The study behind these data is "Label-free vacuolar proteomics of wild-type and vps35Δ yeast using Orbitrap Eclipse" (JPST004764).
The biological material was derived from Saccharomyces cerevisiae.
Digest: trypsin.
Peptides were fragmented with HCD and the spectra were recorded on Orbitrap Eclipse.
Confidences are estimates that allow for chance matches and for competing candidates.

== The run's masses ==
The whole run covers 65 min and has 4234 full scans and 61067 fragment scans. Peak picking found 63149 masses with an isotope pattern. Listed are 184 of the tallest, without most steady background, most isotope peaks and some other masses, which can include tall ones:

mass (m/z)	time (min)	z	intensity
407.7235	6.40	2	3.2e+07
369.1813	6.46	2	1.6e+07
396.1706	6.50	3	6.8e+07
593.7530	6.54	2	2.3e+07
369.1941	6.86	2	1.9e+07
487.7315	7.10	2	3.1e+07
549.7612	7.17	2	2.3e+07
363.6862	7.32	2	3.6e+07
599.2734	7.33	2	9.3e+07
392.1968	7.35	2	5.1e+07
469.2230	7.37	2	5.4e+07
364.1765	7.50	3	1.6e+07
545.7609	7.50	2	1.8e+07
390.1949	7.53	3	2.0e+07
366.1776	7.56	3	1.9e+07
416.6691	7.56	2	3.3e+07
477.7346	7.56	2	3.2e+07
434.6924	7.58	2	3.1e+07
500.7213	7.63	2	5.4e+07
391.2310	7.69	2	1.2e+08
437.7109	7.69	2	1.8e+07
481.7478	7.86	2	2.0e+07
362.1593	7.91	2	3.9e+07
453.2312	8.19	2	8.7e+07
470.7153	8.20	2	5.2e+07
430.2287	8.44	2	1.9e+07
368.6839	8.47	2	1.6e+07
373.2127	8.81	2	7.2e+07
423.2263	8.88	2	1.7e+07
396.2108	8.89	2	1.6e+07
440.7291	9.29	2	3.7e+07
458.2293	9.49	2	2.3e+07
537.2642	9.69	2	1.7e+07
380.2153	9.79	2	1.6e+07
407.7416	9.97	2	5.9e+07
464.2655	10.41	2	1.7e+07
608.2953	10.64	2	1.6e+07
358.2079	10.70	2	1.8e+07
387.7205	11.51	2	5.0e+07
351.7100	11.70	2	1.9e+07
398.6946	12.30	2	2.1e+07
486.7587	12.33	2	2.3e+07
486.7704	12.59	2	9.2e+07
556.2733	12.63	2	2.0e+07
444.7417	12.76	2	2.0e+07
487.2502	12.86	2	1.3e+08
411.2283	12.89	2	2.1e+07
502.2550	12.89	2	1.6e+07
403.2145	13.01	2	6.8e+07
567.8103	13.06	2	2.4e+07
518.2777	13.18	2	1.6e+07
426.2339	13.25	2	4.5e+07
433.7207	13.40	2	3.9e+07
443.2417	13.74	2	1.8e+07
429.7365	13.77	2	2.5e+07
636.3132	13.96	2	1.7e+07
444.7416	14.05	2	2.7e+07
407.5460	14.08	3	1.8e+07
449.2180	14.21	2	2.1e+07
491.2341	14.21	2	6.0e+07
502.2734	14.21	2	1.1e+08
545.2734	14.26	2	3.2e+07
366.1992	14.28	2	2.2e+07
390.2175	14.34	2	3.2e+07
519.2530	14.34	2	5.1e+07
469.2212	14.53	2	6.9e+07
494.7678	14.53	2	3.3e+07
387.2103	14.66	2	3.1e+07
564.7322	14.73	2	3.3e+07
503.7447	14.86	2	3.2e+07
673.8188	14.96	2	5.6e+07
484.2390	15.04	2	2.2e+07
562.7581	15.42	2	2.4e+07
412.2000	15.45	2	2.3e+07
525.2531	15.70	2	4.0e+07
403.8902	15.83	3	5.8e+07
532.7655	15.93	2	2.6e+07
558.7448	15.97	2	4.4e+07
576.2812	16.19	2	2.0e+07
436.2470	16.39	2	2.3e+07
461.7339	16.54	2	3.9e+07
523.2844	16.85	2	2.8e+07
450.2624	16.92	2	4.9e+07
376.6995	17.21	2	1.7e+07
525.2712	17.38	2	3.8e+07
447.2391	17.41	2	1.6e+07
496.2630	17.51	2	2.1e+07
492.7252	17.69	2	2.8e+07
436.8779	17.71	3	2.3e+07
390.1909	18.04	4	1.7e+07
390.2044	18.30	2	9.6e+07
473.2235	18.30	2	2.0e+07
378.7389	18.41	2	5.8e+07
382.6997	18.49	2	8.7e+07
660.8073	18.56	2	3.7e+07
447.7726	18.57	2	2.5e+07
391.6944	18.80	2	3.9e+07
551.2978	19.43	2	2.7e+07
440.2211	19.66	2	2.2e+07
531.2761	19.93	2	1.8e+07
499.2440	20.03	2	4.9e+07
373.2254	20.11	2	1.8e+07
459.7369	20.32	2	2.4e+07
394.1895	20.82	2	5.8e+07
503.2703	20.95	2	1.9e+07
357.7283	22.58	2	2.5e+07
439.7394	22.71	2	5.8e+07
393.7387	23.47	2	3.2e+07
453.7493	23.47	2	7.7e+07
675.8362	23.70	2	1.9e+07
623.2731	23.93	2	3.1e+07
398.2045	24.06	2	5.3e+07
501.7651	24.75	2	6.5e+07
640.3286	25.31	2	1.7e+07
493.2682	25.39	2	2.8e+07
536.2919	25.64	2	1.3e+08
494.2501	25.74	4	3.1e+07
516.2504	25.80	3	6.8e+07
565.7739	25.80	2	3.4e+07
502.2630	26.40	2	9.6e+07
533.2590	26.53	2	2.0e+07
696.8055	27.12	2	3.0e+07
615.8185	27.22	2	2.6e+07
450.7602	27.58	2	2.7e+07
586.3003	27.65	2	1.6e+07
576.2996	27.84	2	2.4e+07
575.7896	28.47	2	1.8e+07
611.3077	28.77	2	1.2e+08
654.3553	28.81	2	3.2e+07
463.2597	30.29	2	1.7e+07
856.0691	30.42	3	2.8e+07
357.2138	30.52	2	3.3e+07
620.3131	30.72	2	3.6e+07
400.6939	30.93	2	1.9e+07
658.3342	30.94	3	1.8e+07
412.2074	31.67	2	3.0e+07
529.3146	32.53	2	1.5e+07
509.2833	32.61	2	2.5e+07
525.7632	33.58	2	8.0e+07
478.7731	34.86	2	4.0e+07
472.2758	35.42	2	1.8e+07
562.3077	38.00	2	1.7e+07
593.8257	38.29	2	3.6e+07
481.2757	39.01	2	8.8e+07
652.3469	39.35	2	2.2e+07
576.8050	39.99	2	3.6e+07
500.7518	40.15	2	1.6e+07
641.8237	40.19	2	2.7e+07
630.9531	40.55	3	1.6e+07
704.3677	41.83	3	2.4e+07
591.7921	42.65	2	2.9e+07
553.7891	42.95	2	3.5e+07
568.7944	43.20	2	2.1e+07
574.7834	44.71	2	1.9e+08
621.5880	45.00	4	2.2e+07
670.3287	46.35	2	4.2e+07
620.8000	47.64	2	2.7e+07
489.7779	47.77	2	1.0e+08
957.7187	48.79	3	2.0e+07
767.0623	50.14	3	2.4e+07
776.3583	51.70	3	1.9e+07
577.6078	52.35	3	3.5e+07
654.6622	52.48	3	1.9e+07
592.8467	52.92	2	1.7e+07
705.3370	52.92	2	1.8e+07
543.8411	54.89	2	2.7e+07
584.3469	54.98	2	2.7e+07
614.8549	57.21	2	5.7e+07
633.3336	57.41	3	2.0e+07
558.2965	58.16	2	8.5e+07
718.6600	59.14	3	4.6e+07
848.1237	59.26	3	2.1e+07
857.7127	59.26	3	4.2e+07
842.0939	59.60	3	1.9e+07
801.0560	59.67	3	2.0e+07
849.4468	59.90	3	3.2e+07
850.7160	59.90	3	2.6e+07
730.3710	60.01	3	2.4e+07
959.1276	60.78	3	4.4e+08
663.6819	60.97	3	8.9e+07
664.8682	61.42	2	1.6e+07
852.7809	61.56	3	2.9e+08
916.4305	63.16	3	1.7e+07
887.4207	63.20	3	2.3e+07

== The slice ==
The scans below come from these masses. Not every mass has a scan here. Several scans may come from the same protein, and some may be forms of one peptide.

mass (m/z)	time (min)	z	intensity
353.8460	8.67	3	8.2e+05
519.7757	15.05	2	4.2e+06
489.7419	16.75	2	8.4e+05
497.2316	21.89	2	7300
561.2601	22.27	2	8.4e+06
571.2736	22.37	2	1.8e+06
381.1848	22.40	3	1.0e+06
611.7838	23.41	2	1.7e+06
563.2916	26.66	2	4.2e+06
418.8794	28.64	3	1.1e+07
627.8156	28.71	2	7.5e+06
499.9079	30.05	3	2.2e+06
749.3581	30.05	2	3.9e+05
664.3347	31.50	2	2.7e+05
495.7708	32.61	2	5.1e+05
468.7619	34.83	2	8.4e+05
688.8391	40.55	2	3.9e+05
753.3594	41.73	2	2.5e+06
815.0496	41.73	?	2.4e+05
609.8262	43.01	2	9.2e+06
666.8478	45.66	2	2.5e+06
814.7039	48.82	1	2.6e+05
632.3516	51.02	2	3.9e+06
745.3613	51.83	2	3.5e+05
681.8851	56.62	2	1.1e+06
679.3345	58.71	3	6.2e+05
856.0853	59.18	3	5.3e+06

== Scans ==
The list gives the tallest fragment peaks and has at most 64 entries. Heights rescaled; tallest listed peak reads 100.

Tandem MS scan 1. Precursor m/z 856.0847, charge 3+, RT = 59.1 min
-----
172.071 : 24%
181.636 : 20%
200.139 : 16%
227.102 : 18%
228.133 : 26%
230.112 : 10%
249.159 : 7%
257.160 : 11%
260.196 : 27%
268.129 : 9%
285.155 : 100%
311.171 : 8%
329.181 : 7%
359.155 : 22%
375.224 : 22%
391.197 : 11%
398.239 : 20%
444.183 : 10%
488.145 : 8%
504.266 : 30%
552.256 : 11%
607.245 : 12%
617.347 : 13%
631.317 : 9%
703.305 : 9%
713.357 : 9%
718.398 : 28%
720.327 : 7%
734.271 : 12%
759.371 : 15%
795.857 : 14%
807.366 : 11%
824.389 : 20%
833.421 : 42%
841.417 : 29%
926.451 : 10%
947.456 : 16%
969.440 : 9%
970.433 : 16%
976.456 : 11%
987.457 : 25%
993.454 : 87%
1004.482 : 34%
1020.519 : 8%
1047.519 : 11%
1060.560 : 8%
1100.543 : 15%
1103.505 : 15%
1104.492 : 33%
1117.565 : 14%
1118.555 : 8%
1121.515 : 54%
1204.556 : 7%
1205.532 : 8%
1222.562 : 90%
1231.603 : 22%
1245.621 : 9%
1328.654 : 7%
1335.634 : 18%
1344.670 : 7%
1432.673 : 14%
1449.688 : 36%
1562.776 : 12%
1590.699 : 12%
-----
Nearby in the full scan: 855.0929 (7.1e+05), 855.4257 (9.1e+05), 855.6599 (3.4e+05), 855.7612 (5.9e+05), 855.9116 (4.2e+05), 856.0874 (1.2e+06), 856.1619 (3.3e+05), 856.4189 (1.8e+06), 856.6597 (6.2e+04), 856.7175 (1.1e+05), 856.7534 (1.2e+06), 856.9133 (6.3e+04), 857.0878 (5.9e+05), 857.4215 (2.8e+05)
Fragment assignments:
260.196 y2 +LK
375.224 y3 +D
504.266 y4 +E
617.347 y5 +L
718.398 y6 +T
833.421 y7 +D
993.454 y8 +C(+57.02)
1121.515 y9 +Q
1222.562 y10 +T
1335.634 y11 +L
1449.688 y12 +N
1562.776 y13 +I
172.071 b2 +NG
285.155 b3 +L
398.239 b4 +L
713.357 b7 +SNN
841.417 b8 +Q
1004.482 b9 +Y
1117.565 b10 +I
1231.603 b11 +N
1103.505 y9-H2O
1104.492 y9-NH3
552.256 y9-H2O++
1204.556 y10-H2O
1205.532 y10-NH3
1432.673 y12-NH3
268.129 b3-NH3
824.389 b8-NH3
987.457 b9-NH3
1100.543 b10-NH3
257.160 a3
200.139 internal-IN-CO
228.133 internal-IN
230.112 internal-TQ
311.171 internal-NLT-H2O
329.181 internal-NLT
391.197 internal-YIN
444.183 internal-SNNQ
First choice: NGLLSNNQYINLTQC(+57.02)DTLEDLK
Estimated confidence: very strong, 99%
Alternative assignments: -
From: V-type proton ATPase subunit d (VMA6, P32366)

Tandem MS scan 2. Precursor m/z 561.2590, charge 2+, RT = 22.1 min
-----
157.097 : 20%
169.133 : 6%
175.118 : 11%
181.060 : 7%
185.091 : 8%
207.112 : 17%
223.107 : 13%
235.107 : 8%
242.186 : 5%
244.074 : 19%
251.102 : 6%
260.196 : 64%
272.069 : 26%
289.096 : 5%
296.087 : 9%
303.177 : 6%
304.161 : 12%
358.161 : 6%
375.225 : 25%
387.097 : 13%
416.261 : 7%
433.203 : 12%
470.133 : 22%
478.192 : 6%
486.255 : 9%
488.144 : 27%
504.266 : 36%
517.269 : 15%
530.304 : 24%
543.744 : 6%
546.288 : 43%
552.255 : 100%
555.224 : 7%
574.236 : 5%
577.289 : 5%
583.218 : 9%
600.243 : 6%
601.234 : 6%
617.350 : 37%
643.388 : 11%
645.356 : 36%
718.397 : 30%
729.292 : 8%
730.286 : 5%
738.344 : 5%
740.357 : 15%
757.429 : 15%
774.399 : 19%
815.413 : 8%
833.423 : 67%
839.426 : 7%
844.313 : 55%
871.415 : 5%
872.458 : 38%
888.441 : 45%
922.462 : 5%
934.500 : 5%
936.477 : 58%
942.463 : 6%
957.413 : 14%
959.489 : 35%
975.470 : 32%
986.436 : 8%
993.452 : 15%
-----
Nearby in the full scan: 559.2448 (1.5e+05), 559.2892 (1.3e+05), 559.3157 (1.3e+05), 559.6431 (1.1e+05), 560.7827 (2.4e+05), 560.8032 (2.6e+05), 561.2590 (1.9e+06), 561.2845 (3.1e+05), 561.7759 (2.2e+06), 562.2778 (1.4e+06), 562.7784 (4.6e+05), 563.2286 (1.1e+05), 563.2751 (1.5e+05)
Compared with scan 1, the neutral mass is about 1444.73 Da lighter. Recurring here: that scan's y2, y3, y4, y5, y6, y7 and y8.
Fragment assignments:
260.196 y2 +LK
375.225 y3 +D
504.266 y4 +E
617.350 y5 +L
718.397 y6 +T
833.423 y7 +D
993.452 y8 +C(+57.02)
289.096 b2 +QC(+57.02)
242.186 y2-H2O
486.255 y4-H2O
815.413 y7-H2O
272.069 b2-NH3
387.097 b3-NH3
488.144 b4-NH3
600.243 b5-H2O
729.292 b6-H2O
844.313 b7-H2O
552.255 precursor-H2O++
358.161 internal-LED
First choice: QC(+57.02)DTLEDLK
Estimated confidence: very strong, 99%
Alternative assignments: -
From: V-type proton ATPase subunit d (VMA6, P32366)

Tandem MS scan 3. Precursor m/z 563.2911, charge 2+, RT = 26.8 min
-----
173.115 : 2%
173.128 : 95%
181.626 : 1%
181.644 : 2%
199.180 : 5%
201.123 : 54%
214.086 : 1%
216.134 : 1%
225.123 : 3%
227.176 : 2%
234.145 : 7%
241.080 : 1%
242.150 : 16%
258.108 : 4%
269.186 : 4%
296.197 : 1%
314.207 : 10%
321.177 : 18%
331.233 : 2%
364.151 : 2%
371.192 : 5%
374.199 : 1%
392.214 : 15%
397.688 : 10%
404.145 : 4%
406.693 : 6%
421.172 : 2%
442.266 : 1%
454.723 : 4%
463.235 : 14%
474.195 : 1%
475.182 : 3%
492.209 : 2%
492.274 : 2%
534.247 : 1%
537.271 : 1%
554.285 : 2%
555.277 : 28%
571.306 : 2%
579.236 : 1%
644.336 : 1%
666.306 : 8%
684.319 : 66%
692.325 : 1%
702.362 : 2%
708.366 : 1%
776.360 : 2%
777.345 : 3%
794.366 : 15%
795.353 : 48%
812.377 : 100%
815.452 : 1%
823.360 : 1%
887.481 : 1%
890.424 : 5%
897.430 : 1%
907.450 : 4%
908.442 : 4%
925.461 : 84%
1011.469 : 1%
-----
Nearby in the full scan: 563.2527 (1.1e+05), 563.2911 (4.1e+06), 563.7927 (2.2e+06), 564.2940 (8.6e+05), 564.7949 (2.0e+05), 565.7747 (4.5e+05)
Fragment assignments:
234.145 y2 +SK
321.177 y3 +S
392.214 y4 +A
555.277 y5 +Y
684.319 y6 +E
812.377 y7 +Q
406.693 y7++
925.461 y8 +I
463.235 y8++
201.123 b2 +SL
314.207 b3 +I
442.266 b4 +Q
571.306 b5 +E
216.134 y2-H2O
374.199 y4-H2O
537.271 y5-H2O
666.306 y6-H2O
794.366 y7-H2O
795.353 y7-NH3
397.688 y7-H2O++
907.450 y8-H2O
908.442 y8-NH3
454.723 y8-NH3++
296.197 b3-H2O
173.128 a2
554.285 precursor-H2O++
199.180 internal-LI-CO
227.176 internal-LI
242.150 internal-IQ
258.108 internal-QE
364.151 internal-EYA
371.192 internal-IQE
421.172 internal-QEY
492.209 internal-QEYA
First choice: SLIQEYASSK
Estimated confidence: very strong, 99%
Alternative assignments: -
From: V-type proton ATPase subunit d (VMA6, P32366)

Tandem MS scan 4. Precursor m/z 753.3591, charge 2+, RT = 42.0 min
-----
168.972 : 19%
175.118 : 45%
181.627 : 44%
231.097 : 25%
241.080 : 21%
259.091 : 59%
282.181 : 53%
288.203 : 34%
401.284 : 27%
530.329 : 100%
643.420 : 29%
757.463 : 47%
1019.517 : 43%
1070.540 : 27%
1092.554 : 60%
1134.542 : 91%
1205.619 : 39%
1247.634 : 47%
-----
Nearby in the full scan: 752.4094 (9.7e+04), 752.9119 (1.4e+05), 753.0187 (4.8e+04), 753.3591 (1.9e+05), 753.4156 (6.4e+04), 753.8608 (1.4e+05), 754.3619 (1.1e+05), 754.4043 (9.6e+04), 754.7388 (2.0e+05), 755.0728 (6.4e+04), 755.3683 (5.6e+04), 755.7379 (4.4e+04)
Fragment assignments:
175.118 y1 +R
288.203 y2 +I
401.284 y3 +I
530.329 y4 +E
643.420 y5 +I
757.463 y6 +N
1019.517 y8 +DM(+15.99)
1134.542 y9 +D
1247.634 y10 +L
259.091 b2 +EE
1070.540 y9-CH4SO
241.080 b2-H2O
231.097 a2
First choice: EELDDM(+15.99)NIEIIR
Estimated confidence: very strong, 99%
Alternative assignments: -
From: V-type proton ATPase subunit d (VMA6, P32366)

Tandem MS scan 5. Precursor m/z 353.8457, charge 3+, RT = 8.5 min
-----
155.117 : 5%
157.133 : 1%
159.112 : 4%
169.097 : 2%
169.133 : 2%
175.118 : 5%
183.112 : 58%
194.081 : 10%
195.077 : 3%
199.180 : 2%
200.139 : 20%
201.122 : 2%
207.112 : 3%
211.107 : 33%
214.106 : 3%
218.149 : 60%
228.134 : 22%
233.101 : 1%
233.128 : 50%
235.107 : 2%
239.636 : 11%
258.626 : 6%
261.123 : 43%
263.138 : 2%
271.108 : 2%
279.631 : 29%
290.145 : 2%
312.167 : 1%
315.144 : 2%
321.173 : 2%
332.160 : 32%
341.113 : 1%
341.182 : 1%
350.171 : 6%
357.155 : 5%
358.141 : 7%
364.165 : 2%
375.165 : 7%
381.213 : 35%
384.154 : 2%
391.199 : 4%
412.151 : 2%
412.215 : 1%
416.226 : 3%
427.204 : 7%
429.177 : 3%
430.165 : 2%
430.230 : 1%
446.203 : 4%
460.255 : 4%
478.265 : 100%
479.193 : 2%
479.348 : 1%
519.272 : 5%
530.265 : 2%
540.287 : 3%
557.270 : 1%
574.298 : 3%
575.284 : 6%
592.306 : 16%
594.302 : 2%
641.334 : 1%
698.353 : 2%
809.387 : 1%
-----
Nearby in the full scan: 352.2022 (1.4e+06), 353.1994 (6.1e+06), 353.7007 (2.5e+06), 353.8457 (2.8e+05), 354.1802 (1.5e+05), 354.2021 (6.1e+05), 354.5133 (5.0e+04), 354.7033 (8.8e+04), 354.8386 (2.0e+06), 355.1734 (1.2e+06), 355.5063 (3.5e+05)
Fragment assignments:
175.118 y1 +R
290.145 y2 +D
427.204 y3 +H
214.106 y3++
540.287 y4 +I
641.334 y5 +T
321.173 y5++
698.353 y6 +G
261.123 b2 +M(+15.99)I
312.167 y5-H2O++
391.199 y7-H2O++
233.128 a2
530.265 precursor++
First choice: M(+15.99)ITGTIHDR
Estimated confidence: strong, 85%
Alternative assignments: -
From: V-type proton ATPase subunit d (VMA6, P32366)

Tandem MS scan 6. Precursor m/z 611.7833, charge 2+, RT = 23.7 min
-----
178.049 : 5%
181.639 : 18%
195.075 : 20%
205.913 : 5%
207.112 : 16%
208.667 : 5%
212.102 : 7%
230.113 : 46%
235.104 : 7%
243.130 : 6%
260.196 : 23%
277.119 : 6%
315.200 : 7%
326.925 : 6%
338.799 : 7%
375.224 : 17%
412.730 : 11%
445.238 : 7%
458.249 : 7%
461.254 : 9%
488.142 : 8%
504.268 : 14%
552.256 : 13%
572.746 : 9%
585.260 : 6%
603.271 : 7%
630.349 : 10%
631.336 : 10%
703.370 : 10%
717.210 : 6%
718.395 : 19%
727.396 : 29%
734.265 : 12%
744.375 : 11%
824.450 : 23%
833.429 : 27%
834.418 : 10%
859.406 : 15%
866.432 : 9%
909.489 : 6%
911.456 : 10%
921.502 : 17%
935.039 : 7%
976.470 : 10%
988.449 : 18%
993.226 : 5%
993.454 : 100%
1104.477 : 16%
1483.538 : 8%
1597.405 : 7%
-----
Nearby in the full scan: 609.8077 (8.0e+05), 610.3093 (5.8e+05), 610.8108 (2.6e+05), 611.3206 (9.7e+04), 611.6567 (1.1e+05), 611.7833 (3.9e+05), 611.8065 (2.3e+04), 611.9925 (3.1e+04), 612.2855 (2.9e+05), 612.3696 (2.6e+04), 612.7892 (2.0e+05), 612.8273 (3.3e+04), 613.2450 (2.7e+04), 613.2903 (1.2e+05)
Compared with scan 2, this peptide measures about 101.05 Da heavier. Recurring here: that scan's y2, y3, y4, y6, y7 and y8.
Fragment assignments:
260.196 y2 +LK
375.224 y3 +D
504.268 y4 +E
718.395 y6 +TL
833.429 y7 +D
993.454 y8 +C(+57.02)
230.113 b2 +TQ
1104.477 y9-NH3
552.256 y9-H2O++
212.102 b2-H2O
488.142 b4-NH3
603.271 precursor-NH3++
First choice: TQC(+57.02)DTLEDLK
Estimated confidence: very strong, 99%
Alternative assignments: -
From: V-type proton ATPase subunit d (VMA6, P32366)

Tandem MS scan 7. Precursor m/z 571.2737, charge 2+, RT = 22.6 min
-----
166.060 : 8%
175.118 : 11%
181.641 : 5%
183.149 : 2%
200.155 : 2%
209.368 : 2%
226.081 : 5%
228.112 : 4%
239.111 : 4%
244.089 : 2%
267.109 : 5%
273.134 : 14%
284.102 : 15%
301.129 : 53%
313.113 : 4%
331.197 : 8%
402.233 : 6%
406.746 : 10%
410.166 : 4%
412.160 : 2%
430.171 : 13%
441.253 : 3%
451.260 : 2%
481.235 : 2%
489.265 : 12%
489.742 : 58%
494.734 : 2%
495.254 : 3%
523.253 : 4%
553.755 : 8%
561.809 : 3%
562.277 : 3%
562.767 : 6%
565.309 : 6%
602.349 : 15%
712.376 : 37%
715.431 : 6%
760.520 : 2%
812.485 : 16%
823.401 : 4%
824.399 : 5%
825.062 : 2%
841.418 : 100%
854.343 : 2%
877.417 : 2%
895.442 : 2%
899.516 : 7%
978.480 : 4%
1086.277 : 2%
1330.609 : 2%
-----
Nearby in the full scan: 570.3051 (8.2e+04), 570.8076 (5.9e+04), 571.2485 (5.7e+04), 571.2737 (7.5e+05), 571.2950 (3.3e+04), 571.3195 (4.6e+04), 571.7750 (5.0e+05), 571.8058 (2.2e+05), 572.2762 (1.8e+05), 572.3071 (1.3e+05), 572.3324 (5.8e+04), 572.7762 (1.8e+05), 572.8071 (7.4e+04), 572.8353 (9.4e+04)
Fragment assignments:
175.118 y1 +R
565.309 y4 +NYI
712.376 y5 +F
841.418 y6 +E
978.480 y7 +H
489.742 y7++
301.129 b2 +YH
430.171 b3 +E
854.343 b6 +FNY
823.401 y6-H2O
824.399 y6-NH3
412.160 b3-H2O
273.134 a2
239.111 internal-HE-CO
267.109 internal-HE
First choice: YHEFNYIR
Estimated confidence: very strong, 99%
Alternative assignments: -
From: V-type proton ATPase subunit d (VMA6, P32366)

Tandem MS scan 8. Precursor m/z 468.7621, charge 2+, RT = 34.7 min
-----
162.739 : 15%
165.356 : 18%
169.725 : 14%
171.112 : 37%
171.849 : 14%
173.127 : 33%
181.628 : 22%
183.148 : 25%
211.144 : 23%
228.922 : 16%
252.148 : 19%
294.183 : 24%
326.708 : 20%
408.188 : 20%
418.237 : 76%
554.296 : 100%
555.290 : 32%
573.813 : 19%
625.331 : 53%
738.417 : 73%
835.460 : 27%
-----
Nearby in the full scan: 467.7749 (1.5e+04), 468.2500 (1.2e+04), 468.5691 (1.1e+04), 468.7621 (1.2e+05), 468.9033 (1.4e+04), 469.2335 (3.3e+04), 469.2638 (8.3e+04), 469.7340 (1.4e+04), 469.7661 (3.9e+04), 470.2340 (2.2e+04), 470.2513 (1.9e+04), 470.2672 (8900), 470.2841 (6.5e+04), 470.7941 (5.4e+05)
Fragment assignments:
294.183 y2 +FK
554.296 y4 +PY
625.331 y5 +A
738.417 y6 +L
835.460 y7 +P
418.237 y7++
171.112 a2
183.148 internal-PL-CO
211.144 internal-PL
408.188 internal-PYF
First choice: TPLAPYFK
Estimated confidence: very strong, 99%
Alternative assignments: -
From: V-type proton ATPase subunit d (VMA6, P32366)

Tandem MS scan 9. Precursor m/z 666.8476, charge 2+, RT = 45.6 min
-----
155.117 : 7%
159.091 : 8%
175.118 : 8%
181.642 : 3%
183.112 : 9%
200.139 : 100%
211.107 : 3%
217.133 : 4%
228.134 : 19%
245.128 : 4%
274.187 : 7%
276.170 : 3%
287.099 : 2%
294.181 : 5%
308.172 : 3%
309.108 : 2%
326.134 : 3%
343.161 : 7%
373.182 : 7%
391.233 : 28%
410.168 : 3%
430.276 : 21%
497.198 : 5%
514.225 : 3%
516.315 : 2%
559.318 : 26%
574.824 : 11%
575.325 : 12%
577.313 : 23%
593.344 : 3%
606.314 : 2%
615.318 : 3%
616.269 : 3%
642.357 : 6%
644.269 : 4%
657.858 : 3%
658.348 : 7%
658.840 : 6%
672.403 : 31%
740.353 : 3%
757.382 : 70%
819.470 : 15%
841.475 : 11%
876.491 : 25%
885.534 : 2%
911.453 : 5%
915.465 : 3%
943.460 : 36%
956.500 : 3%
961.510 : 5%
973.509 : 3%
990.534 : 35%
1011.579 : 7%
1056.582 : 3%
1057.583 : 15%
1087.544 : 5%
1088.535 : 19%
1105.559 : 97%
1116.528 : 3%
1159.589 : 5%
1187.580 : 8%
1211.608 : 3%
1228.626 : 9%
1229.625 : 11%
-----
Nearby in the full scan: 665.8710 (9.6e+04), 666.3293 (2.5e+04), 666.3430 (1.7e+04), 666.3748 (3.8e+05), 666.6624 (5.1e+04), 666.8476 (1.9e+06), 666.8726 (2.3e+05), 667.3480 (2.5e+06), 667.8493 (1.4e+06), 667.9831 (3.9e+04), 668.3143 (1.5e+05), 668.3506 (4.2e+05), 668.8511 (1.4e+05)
Fragment assignments:
175.118 y1 +R
274.187 y2 +V
430.276 y4 +GV
559.318 y5 +E
672.403 y6 +I
819.470 y7 +F
876.491 y8 +G
990.534 y9 +N
1105.559 y10 +D
228.134 b2 +NI
343.161 b3 +D
514.225 b5 +NG
973.509 y9-NH3
1087.544 y10-H2O
1088.535 y10-NH3
211.107 b2-NH3
326.134 b3-NH3
497.198 b5-NH3
644.269 b6-NH3
200.139 a2
287.099 internal-DNG
First choice: NIDNGFIEGVVR
Estimated confidence: very strong, 99%
Alternative assignments: -
From: V-type proton ATPase subunit d (VMA6, P32366)

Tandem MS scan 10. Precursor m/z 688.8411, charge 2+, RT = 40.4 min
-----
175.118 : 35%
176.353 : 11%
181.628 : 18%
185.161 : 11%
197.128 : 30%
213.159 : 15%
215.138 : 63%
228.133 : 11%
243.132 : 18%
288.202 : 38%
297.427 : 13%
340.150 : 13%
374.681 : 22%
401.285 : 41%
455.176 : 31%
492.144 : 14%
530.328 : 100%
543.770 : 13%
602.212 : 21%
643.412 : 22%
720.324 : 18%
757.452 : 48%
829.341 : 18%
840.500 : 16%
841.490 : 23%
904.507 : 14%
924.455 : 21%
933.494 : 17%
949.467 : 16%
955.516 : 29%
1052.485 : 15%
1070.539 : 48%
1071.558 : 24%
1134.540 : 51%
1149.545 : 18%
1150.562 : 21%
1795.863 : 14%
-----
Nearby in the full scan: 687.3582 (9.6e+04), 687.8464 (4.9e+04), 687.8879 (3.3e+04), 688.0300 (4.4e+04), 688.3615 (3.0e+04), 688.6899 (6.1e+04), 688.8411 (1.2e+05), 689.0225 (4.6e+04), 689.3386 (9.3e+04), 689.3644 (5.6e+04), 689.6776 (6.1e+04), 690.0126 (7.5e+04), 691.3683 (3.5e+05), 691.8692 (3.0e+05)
Against scan 4, this peptide measures about 129.04 Da lighter. Shared peaks include that scan's y1, y2, y3, y4, y5, y6 and y9.
Fragment assignments:
175.118 y1 +R
288.202 y2 +I
401.285 y3 +I
530.328 y4 +E
643.412 y5 +I
757.452 y6 +N
1134.540 y9 +DDM(+15.99)
243.132 b2 +EL
955.516 y8-CH4SO
1070.539 y9-CH4SO
340.150 b3-H2O
455.176 b4-H2O
602.212 b5-H2O
829.341 b7-H2O
215.138 a2
228.133 internal-NI
First choice: ELDDM(+15.99)NIEIIR
Estimated confidence: very strong, 99%
Alternative assignments: -
From: V-type proton ATPase subunit d (VMA6, P32366)

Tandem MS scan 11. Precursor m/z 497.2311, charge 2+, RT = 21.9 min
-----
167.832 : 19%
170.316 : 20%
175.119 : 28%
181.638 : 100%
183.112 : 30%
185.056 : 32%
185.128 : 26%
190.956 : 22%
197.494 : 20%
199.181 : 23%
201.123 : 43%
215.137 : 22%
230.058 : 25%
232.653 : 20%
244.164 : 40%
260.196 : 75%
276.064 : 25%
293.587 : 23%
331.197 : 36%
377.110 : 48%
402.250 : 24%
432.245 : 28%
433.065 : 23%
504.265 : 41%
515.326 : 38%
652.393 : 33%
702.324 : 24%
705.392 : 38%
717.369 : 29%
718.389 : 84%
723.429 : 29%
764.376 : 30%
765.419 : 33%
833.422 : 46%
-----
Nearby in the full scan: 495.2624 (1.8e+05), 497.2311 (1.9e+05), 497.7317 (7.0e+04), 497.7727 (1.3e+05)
Compared with scan 2, this peptide measures about 128.06 Da lighter. Shared peaks include that scan's y2, y4, y6 and y7.
Fragment assignments:
260.196 y2 +LK
504.265 y4 +ED
718.389 y6 +TL
833.422 y7 +D
276.064 b2 +C(+57.02)D
377.110 b3 +T
First choice: C(+57.02)DTLEDLK
Estimated confidence: very strong, 99%
Alternative assignments: -
From: V-type proton ATPase subunit d (VMA6, P32366)

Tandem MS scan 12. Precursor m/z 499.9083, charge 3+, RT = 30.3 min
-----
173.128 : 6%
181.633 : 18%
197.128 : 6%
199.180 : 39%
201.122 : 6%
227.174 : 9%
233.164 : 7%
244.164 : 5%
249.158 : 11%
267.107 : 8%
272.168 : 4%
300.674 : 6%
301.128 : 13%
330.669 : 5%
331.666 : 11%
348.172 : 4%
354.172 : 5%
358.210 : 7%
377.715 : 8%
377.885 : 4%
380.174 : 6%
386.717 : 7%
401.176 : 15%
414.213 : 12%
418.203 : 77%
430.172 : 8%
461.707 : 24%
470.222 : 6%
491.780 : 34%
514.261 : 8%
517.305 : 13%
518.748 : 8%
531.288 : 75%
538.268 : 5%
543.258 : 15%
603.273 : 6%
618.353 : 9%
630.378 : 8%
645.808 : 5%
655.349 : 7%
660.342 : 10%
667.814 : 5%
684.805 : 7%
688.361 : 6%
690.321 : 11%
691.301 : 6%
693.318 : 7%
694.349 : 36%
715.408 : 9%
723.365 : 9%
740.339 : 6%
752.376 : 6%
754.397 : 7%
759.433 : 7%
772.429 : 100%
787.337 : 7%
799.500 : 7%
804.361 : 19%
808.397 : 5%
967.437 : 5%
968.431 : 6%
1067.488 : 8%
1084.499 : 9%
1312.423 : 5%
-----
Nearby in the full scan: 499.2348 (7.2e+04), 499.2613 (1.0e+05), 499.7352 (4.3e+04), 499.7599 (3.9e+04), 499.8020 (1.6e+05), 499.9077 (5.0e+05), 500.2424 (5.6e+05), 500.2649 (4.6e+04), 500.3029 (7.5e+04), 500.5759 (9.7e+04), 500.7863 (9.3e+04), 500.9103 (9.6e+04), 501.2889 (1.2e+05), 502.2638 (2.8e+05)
Fragment assignments:
418.203 y3 +RDQ
531.288 y4 +I
694.349 y5 +Y
808.397 y6 +N
1084.499 y8 +EF
414.213 b3 +LYH
543.258 b4 +E
690.321 b5 +F
804.361 b6 +N
967.437 b7 +Y
401.176 y3-NH3
514.261 y4-NH3
1067.488 y8-NH3
787.337 b6-NH3
667.814 b10-NH3++
249.158 a2
430.172 internal-YHE
538.268 internal-FNYI
First choice: LYHEFNYIRDQ
Estimated confidence: very strong, 99%
Alternative assignments: -
From: V-type proton ATPase subunit d (VMA6, P32366)

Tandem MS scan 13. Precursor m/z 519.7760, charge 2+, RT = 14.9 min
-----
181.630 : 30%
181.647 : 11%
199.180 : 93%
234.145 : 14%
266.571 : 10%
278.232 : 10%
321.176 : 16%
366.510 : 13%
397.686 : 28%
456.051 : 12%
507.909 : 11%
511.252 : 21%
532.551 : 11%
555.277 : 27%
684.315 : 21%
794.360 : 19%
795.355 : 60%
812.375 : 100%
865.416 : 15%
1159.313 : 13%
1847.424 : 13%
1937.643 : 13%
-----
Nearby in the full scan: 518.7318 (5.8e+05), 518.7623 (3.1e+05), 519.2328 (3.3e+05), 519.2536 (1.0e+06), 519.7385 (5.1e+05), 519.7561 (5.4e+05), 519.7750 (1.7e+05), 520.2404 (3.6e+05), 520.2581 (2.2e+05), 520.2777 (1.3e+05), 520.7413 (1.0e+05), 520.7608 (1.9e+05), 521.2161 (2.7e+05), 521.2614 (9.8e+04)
Against scan 3, this peptide measures about 87.03 Da lighter. Shared peaks include that scan's y2, y3, y5, y6 and y7.
Fragment assignments:
234.145 y2 +SK
321.176 y3 +S
555.277 y5 +YA
684.315 y6 +E
812.375 y7 +Q
794.360 y7-H2O
795.355 y7-NH3
397.686 y7-H2O++
199.180 a2
First choice: LIQEYASSK
Estimated confidence: very strong, 99%
Alternative assignments: -
From: V-type proton ATPase subunit d (VMA6, P32366)

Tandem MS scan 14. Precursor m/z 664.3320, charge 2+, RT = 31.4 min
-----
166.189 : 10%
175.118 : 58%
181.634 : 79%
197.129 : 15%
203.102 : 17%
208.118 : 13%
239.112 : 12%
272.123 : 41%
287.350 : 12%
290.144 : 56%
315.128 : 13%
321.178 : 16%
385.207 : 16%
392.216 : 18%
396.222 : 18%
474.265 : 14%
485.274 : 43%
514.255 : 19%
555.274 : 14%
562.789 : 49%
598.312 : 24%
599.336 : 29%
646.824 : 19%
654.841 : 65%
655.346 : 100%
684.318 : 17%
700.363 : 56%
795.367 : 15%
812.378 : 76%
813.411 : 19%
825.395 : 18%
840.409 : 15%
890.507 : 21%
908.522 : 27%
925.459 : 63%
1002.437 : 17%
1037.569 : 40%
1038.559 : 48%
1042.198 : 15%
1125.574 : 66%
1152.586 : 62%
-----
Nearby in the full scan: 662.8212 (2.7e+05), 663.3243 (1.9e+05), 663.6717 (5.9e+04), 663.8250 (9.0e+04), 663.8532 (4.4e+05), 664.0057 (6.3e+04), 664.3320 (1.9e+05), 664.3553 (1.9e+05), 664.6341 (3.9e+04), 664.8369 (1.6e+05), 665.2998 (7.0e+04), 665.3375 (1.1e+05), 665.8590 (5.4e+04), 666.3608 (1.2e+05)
Against scan 3, this peptide measures about 202.08 Da heavier. Shared peaks include that scan's y3, y4, y5, y6, y7 and y8.
Fragment assignments:
321.178 y3 +SSK
392.216 y4 +A
555.274 y5 +Y
684.318 y6 +E
812.378 y7 +Q
925.459 y8 +I
1125.574 y10 +SL
203.102 b2 +TT
272.123 b3-H2O
385.207 b4-H2O
First choice: TTSLIQEYASSK
Estimated confidence: strong, 90%
Alternative assignments: -
From: V-type proton ATPase subunit d (VMA6, P32366)

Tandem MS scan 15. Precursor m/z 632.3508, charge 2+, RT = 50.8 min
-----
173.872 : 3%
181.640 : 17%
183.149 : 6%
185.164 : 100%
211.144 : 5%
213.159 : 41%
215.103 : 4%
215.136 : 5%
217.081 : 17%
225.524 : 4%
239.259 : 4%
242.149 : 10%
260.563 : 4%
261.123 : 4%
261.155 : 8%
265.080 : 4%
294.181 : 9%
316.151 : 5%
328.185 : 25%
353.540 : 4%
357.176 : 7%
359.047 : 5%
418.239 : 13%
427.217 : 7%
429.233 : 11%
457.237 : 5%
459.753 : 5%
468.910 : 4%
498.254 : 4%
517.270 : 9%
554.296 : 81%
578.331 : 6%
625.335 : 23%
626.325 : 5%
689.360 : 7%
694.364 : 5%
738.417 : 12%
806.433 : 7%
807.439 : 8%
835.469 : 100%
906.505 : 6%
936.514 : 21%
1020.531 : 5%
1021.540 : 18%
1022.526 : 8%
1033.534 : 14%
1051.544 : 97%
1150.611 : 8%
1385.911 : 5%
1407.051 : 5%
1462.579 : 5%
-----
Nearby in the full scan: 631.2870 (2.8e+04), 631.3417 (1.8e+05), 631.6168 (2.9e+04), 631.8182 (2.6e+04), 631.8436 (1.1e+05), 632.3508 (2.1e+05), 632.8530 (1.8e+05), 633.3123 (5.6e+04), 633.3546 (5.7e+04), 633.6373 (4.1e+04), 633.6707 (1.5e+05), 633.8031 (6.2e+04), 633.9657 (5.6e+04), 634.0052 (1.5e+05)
Against scan 8, the neutral mass is about 327.18 Da heavier. Shared peaks include that scan's y2, y4, y5, y6, y7 and y7++.
Fragment assignments:
294.181 y2 +FK
554.296 y4 +PY
625.335 y5 +A
738.417 y6 +L
835.469 y7 +P
418.239 y7++
936.514 y8 +T
1051.544 y9 +D
1150.611 y10 +V
213.159 b2 +LV
328.185 b3 +D
429.233 b4 +T
459.753 y8-H2O++
1033.534 y9-H2O
517.270 y9-H2O++
185.164 a2
183.149 internal-PL-CO
211.144 internal-PL
215.103 internal-VD
217.081 internal-DT
261.123 internal-PY
316.151 internal-VDT
427.217 internal-DTPL
689.360 internal-PLAPYF
First choice: LVDTPLAPYFK
Estimated confidence: very strong, 99%
Alternative assignments: -
From: V-type proton ATPase subunit d (VMA6, P32366)

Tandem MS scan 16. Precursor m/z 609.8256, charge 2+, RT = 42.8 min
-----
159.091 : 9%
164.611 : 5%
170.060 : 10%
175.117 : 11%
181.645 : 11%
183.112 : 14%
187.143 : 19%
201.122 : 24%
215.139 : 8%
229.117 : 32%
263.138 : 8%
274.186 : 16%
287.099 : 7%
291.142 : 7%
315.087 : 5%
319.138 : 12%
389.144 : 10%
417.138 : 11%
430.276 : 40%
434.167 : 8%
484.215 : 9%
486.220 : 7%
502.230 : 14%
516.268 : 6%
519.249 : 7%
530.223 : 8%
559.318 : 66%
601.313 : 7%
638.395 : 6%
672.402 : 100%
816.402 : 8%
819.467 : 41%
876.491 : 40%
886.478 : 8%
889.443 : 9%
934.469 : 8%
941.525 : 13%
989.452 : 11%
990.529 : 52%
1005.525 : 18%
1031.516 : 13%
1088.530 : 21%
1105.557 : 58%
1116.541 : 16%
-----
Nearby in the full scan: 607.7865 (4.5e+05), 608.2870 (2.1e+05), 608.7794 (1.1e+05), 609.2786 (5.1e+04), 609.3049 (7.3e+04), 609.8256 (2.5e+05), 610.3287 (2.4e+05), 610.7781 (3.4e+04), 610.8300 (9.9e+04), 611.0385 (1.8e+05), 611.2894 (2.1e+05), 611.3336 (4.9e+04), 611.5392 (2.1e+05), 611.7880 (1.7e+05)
Compared with scan 9, this peptide measures about 114.04 Da lighter. The peaks in common include that scan's y2, y4, y5, y6, y7, y8, y9 and y10. Moved by the same mass: that scan's b3 to 229.117 (b2 here).
Fragment assignments:
175.117 y1 +R
274.186 y2 +V
430.276 y4 +GV
559.318 y5 +E
672.402 y6 +I
819.467 y7 +F
876.491 y8 +G
990.529 y9 +N
1105.557 y10 +D
229.117 b2 +ID
1088.530 y10-NH3
530.223 b5-NH3
201.122 a2
601.313 precursor-NH3++
287.099 internal-DNG
319.138 internal-NGF
434.167 internal-DNGF
First choice: IDNGFIEGVVR
Estimated confidence: very strong, 99%
Alternative assignments: -
From: V-type proton ATPase subunit d (VMA6, P32366)

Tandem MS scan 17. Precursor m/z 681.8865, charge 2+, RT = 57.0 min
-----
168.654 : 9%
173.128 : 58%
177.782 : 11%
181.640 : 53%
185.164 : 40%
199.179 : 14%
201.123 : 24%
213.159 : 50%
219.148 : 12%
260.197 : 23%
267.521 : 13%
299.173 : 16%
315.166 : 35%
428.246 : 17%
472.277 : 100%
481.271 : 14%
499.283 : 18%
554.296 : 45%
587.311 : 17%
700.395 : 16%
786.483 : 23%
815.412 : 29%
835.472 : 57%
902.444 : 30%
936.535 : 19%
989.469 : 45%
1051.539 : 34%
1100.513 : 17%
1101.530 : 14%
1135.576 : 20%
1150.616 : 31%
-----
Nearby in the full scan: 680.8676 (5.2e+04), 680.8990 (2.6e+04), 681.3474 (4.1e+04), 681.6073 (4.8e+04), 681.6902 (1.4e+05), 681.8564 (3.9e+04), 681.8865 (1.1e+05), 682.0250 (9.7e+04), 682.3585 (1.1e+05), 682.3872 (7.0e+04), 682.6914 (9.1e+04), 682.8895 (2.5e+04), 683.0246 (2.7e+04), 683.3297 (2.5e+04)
Compared with scan 15, the neutral mass is about 99.07 Da heavier. Shared peaks include scan 15's y4, y7, y9 and y10.
Fragment assignments:
554.296 y4
835.472 y7 +PLA
936.535 y8 +T
1051.539 y9 +D
1150.616 y10 +V
213.159 b2 +VL
185.164 a2
First choice: VLVDTPLAPYFK
Estimated confidence: strong, 90%
Alternative assignments: -
From: V-type proton ATPase subunit d (VMA6, P32366)

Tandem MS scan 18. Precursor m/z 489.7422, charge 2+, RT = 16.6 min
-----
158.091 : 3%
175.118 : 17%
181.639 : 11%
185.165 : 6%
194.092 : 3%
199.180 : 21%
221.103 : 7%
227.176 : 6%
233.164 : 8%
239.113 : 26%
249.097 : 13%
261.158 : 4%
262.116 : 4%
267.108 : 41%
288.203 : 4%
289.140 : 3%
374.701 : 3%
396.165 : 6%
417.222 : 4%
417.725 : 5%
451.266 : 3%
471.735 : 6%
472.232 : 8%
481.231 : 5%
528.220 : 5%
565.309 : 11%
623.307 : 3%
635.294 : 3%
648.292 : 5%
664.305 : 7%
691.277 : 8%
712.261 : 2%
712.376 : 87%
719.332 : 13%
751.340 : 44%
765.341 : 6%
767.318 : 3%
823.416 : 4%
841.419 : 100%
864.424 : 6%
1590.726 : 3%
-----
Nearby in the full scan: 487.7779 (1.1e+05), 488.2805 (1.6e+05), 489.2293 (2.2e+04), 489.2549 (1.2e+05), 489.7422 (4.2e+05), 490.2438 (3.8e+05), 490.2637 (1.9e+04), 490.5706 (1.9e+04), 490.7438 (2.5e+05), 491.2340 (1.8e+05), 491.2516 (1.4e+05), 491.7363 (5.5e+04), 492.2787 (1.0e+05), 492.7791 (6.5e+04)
Compared with scan 7, the neutral mass is about 163.06 Da lighter. Shared peaks include that scan's y1, y4, y5 and y6. Shifted by that mass: that scan's b3 to 267.108 (b2 here), b6 to 691.277 (b5 here).
Fragment assignments:
175.118 y1 +R
288.203 y2 +I
451.266 y3 +Y
565.309 y4 +N
712.376 y5 +F
841.419 y6 +E
267.108 b2 +HE
528.220 b4 +FN
691.277 b5 +Y
158.091 y1-NH3
823.416 y6-H2O
249.097 b2-H2O
396.165 b3-H2O
239.113 a2
481.231 precursor-NH3++
262.116 internal-FN
First choice: HEFNYIR
Estimated confidence: very strong, 99%
Alternative assignments: -
From: V-type proton ATPase subunit d (VMA6, P32366)

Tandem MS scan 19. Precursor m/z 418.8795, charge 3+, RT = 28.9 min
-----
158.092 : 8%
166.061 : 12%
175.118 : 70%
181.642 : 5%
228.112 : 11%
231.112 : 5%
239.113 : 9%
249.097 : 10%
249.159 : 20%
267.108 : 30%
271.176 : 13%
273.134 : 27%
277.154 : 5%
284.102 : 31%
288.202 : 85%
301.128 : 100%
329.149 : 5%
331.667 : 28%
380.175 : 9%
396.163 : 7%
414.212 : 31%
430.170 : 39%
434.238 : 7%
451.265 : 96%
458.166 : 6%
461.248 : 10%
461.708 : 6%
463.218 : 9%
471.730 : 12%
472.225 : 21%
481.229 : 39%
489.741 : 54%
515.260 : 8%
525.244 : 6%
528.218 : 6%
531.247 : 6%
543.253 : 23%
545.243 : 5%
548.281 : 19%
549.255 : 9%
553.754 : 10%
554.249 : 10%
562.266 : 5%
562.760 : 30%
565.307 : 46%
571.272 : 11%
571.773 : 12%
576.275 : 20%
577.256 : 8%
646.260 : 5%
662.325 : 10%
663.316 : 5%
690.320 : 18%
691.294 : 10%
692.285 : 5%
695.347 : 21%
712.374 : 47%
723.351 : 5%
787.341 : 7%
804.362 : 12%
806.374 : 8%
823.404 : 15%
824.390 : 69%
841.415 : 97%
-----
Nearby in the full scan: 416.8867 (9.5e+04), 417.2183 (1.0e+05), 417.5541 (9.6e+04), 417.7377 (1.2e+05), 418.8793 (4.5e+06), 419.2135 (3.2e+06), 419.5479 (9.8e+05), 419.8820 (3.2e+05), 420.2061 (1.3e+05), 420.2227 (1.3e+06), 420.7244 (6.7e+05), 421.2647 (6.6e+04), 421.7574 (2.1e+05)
Compared with scan 7, this peptide measures about 113.08 Da heavier. The peaks in common include scan 7's y1, y4, y5, y6 and y7++. Moved by the same mass: scan 7's b2 to 414.212 (b3 here), b3 to 543.253 (b4 here).
Fragment assignments:
175.118 y1 +R
288.202 y2 +I
451.265 y3 +Y
565.307 y4 +N
712.374 y5 +F
841.415 y6 +E
489.741 y7++ +H
571.272 y8++ +Y
277.154 b2 +LY
414.212 b3 +H
543.253 b4 +E
690.320 b5 +F
804.362 b6 +N
158.092 y1-NH3
271.176 y2-NH3
434.238 y3-NH3
548.281 y4-NH3
695.347 y5-NH3
823.404 y6-H2O
824.390 y6-NH3
481.229 y7-NH3++
562.266 y8-H2O++
562.760 y8-NH3++
525.244 b4-H2O
787.341 b6-NH3
249.159 a2
515.260 a4
662.325 a5
239.113 internal-HE-CO
249.097 internal-HE-H2O
267.108 internal-HE
273.134 internal-YH-CO
301.128 internal-YH
430.170 internal-YHE
528.218 internal-HEFN
571.773 y8++ isotope
First choice: LYHEFNYIR
Estimated confidence: very strong, 99%
Alternative assignments: -
From: V-type proton ATPase subunit d (VMA6, P32366)

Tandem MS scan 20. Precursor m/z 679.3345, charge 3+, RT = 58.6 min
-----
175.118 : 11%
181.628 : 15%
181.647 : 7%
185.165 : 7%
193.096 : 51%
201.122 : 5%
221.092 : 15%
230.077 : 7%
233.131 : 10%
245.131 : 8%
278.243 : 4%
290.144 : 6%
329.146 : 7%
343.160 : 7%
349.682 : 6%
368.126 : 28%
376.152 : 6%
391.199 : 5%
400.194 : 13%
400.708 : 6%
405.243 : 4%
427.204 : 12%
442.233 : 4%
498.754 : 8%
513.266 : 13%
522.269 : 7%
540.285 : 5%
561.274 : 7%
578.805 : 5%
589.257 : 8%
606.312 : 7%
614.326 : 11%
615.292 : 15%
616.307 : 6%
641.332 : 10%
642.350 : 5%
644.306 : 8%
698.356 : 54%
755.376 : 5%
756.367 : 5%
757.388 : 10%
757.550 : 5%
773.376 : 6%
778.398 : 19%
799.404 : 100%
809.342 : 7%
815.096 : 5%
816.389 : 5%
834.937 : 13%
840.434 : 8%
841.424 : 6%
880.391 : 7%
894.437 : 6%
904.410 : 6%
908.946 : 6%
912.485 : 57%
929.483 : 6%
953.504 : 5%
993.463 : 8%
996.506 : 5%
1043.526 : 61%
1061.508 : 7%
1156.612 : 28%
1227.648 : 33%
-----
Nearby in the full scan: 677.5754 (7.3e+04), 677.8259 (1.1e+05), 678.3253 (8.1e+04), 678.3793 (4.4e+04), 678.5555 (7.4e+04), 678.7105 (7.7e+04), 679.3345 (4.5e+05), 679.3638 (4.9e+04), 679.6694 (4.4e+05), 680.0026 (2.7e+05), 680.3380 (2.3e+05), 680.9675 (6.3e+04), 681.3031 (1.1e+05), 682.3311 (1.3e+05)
Relative to scan 5, the neutral mass is about 976.47 Da heavier. The peaks in common include scan 5's y1, y2, y3, y4, y5 and y6.
Fragment assignments:
175.118 y1 +R
290.144 y2 +D
427.204 y3 +H
540.285 y4 +I
641.332 y5 +T
698.356 y6 +G
349.682 y6++
799.404 y7 +T
912.485 y8 +I
1043.526 y9 +M
522.269 y9++
1156.612 y10 +L
578.805 y10++
1227.648 y11 +A
614.326 y11++
778.398 y14++ +DNV
834.937 y15++ +I
221.092 b2 +GY
368.126 b3 +M(+15.99)
809.342 b7
880.391 b8 +A
993.463 b9 +L
391.199 y7-H2O++
513.266 y9-H2O++
816.389 b8-CH4SO
193.096 a2
230.077 internal-DN
245.131 internal-LM
329.146 internal-DNV
343.160 internal-IDN
376.152 internal-M(+15.99)ID
First choice: GYM(+15.99)IDNVALMITGTIHDR
Estimated confidence: very strong, 99%
Alternative assignments: -
From: V-type proton ATPase subunit d (VMA6, P32366)

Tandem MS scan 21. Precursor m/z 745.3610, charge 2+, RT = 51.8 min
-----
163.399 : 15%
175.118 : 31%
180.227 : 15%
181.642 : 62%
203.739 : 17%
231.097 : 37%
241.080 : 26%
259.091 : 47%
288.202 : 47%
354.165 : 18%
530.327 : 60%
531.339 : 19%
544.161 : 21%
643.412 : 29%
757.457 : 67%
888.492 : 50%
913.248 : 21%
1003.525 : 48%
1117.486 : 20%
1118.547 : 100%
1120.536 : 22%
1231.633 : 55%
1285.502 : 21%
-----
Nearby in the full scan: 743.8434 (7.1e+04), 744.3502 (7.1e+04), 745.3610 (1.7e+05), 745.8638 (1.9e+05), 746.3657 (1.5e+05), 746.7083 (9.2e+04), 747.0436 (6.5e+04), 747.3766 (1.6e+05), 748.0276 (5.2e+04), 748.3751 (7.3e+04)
Compared with scan 4, this peptide measures about 16.00 Da lighter. Recurring here: scan 4's b2, y1, y2, y4, y5 and y6. Moved by the same mass: that scan's y8 to 1003.525, y9 to 1118.547, y10 to 1231.633.
Fragment assignments:
175.118 y1 +R
288.202 y2 +I
530.327 y4 +EI
643.412 y5 +I
757.457 y6 +N
888.492 y7 +M
1003.525 y8 +D
1118.547 y9 +D
1231.633 y10 +L
259.091 b2 +EE
241.080 b2-H2O
354.165 b3-H2O
231.097 a2
First choice: EELDDMNIEIIR
Estimated confidence: very strong, 99%
Alternative assignments: -
From: V-type proton ATPase subunit d (VMA6, P32366)

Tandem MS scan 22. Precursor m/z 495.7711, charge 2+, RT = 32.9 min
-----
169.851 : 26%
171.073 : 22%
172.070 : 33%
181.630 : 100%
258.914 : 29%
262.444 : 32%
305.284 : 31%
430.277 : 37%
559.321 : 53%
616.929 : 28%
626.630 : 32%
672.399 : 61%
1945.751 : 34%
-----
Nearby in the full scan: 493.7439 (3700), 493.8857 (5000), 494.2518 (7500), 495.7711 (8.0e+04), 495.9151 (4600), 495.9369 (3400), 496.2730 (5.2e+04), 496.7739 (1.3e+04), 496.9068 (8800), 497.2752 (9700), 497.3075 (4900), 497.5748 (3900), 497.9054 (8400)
Compared with scan 16, the neutral mass is about 228.11 Da lighter. The peaks in common include that scan's y4, y5 and y6.
Fragment assignments:
430.277 y4
559.321 y5 +E
672.399 y6 +I
172.070 b2 +NG
First choice: NGFIEGVVR
Estimated confidence: very strong, 99%
Alternative assignments: -
From: V-type proton ATPase subunit d (VMA6, P32366)

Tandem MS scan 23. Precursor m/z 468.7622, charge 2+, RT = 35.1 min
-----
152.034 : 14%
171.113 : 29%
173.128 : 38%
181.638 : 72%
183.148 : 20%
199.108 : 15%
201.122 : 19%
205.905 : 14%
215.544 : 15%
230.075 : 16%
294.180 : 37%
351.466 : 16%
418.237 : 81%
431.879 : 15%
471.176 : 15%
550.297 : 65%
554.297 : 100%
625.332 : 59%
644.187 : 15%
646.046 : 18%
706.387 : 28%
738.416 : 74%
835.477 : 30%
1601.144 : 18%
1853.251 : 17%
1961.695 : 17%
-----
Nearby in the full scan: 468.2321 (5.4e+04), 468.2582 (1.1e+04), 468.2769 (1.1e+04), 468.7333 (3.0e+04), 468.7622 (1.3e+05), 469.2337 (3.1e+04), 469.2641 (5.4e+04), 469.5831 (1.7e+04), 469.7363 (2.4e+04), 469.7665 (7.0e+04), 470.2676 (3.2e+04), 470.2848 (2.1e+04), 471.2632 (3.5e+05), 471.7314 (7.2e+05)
Same precursor as scan 8 and at about the same time. Shared peaks include that scan's y2, y4, y5, y6, y7 and y7++.
Fragment assignments:
294.180 y2 +FK
554.297 y4 +PY
625.332 y5 +A
738.416 y6 +L
835.477 y7 +P
418.237 y7++
199.108 b2 +TP
171.113 a2
First choice: TPLAPYFK
Estimated confidence: very strong, 99%
Alternative assignments: -
From: V-type proton ATPase subunit d (VMA6, P32366)

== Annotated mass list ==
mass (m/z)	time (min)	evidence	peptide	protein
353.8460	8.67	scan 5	M(+15.99)ITGTIHDR	VMA6
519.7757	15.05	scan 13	LIQEYASSK	VMA6
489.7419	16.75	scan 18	HEFNYIR	VMA6
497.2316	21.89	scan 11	C(+57.02)DTLEDLK	VMA6
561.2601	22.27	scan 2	QC(+57.02)DTLEDLK	VMA6
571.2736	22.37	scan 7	YHEFNYIR	VMA6
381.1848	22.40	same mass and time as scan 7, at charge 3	YHEFNYIR	VMA6
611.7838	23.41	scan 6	TQC(+57.02)DTLEDLK	VMA6
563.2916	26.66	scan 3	SLIQEYASSK	VMA6
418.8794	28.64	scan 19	LYHEFNYIR	VMA6
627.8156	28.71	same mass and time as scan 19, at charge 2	LYHEFNYIR	VMA6
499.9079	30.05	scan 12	LYHEFNYIRDQ	VMA6
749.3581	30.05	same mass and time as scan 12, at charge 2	LYHEFNYIRDQ	VMA6
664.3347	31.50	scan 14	TTSLIQEYASSK	VMA6
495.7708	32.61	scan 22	NGFIEGVVR	VMA6
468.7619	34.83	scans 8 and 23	TPLAPYFK	VMA6
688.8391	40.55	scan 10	ELDDM(+15.99)NIEIIR	VMA6
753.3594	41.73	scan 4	EELDDM(+15.99)NIEIIR	VMA6
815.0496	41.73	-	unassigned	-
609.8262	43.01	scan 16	IDNGFIEGVVR	VMA6
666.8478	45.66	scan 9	NIDNGFIEGVVR	VMA6
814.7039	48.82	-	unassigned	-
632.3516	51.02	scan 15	LVDTPLAPYFK	VMA6
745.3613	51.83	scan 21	EELDDMNIEIIR	VMA6
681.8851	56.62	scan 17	VLVDTPLAPYFK	VMA6
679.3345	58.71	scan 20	GYM(+15.99)IDNVALMITGTIHDR	VMA6
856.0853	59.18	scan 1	NGLLSNNQYINLTQC(+57.02)DTLEDLK	VMA6

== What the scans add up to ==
- Scans 1, 2, 3, 4, 5, 6, 7, 8, 9, 10, 11, 12, 13, 14, 15, 16, 17, 18, 19, 20, 21, 22 and 23: 21 peptides of V-type proton ATPase subunit d (VMA6, P32366). These scans cover residues 7-18, 22-43, 64-86, 101-118, 152-163 and 170-181 of its 345 residues.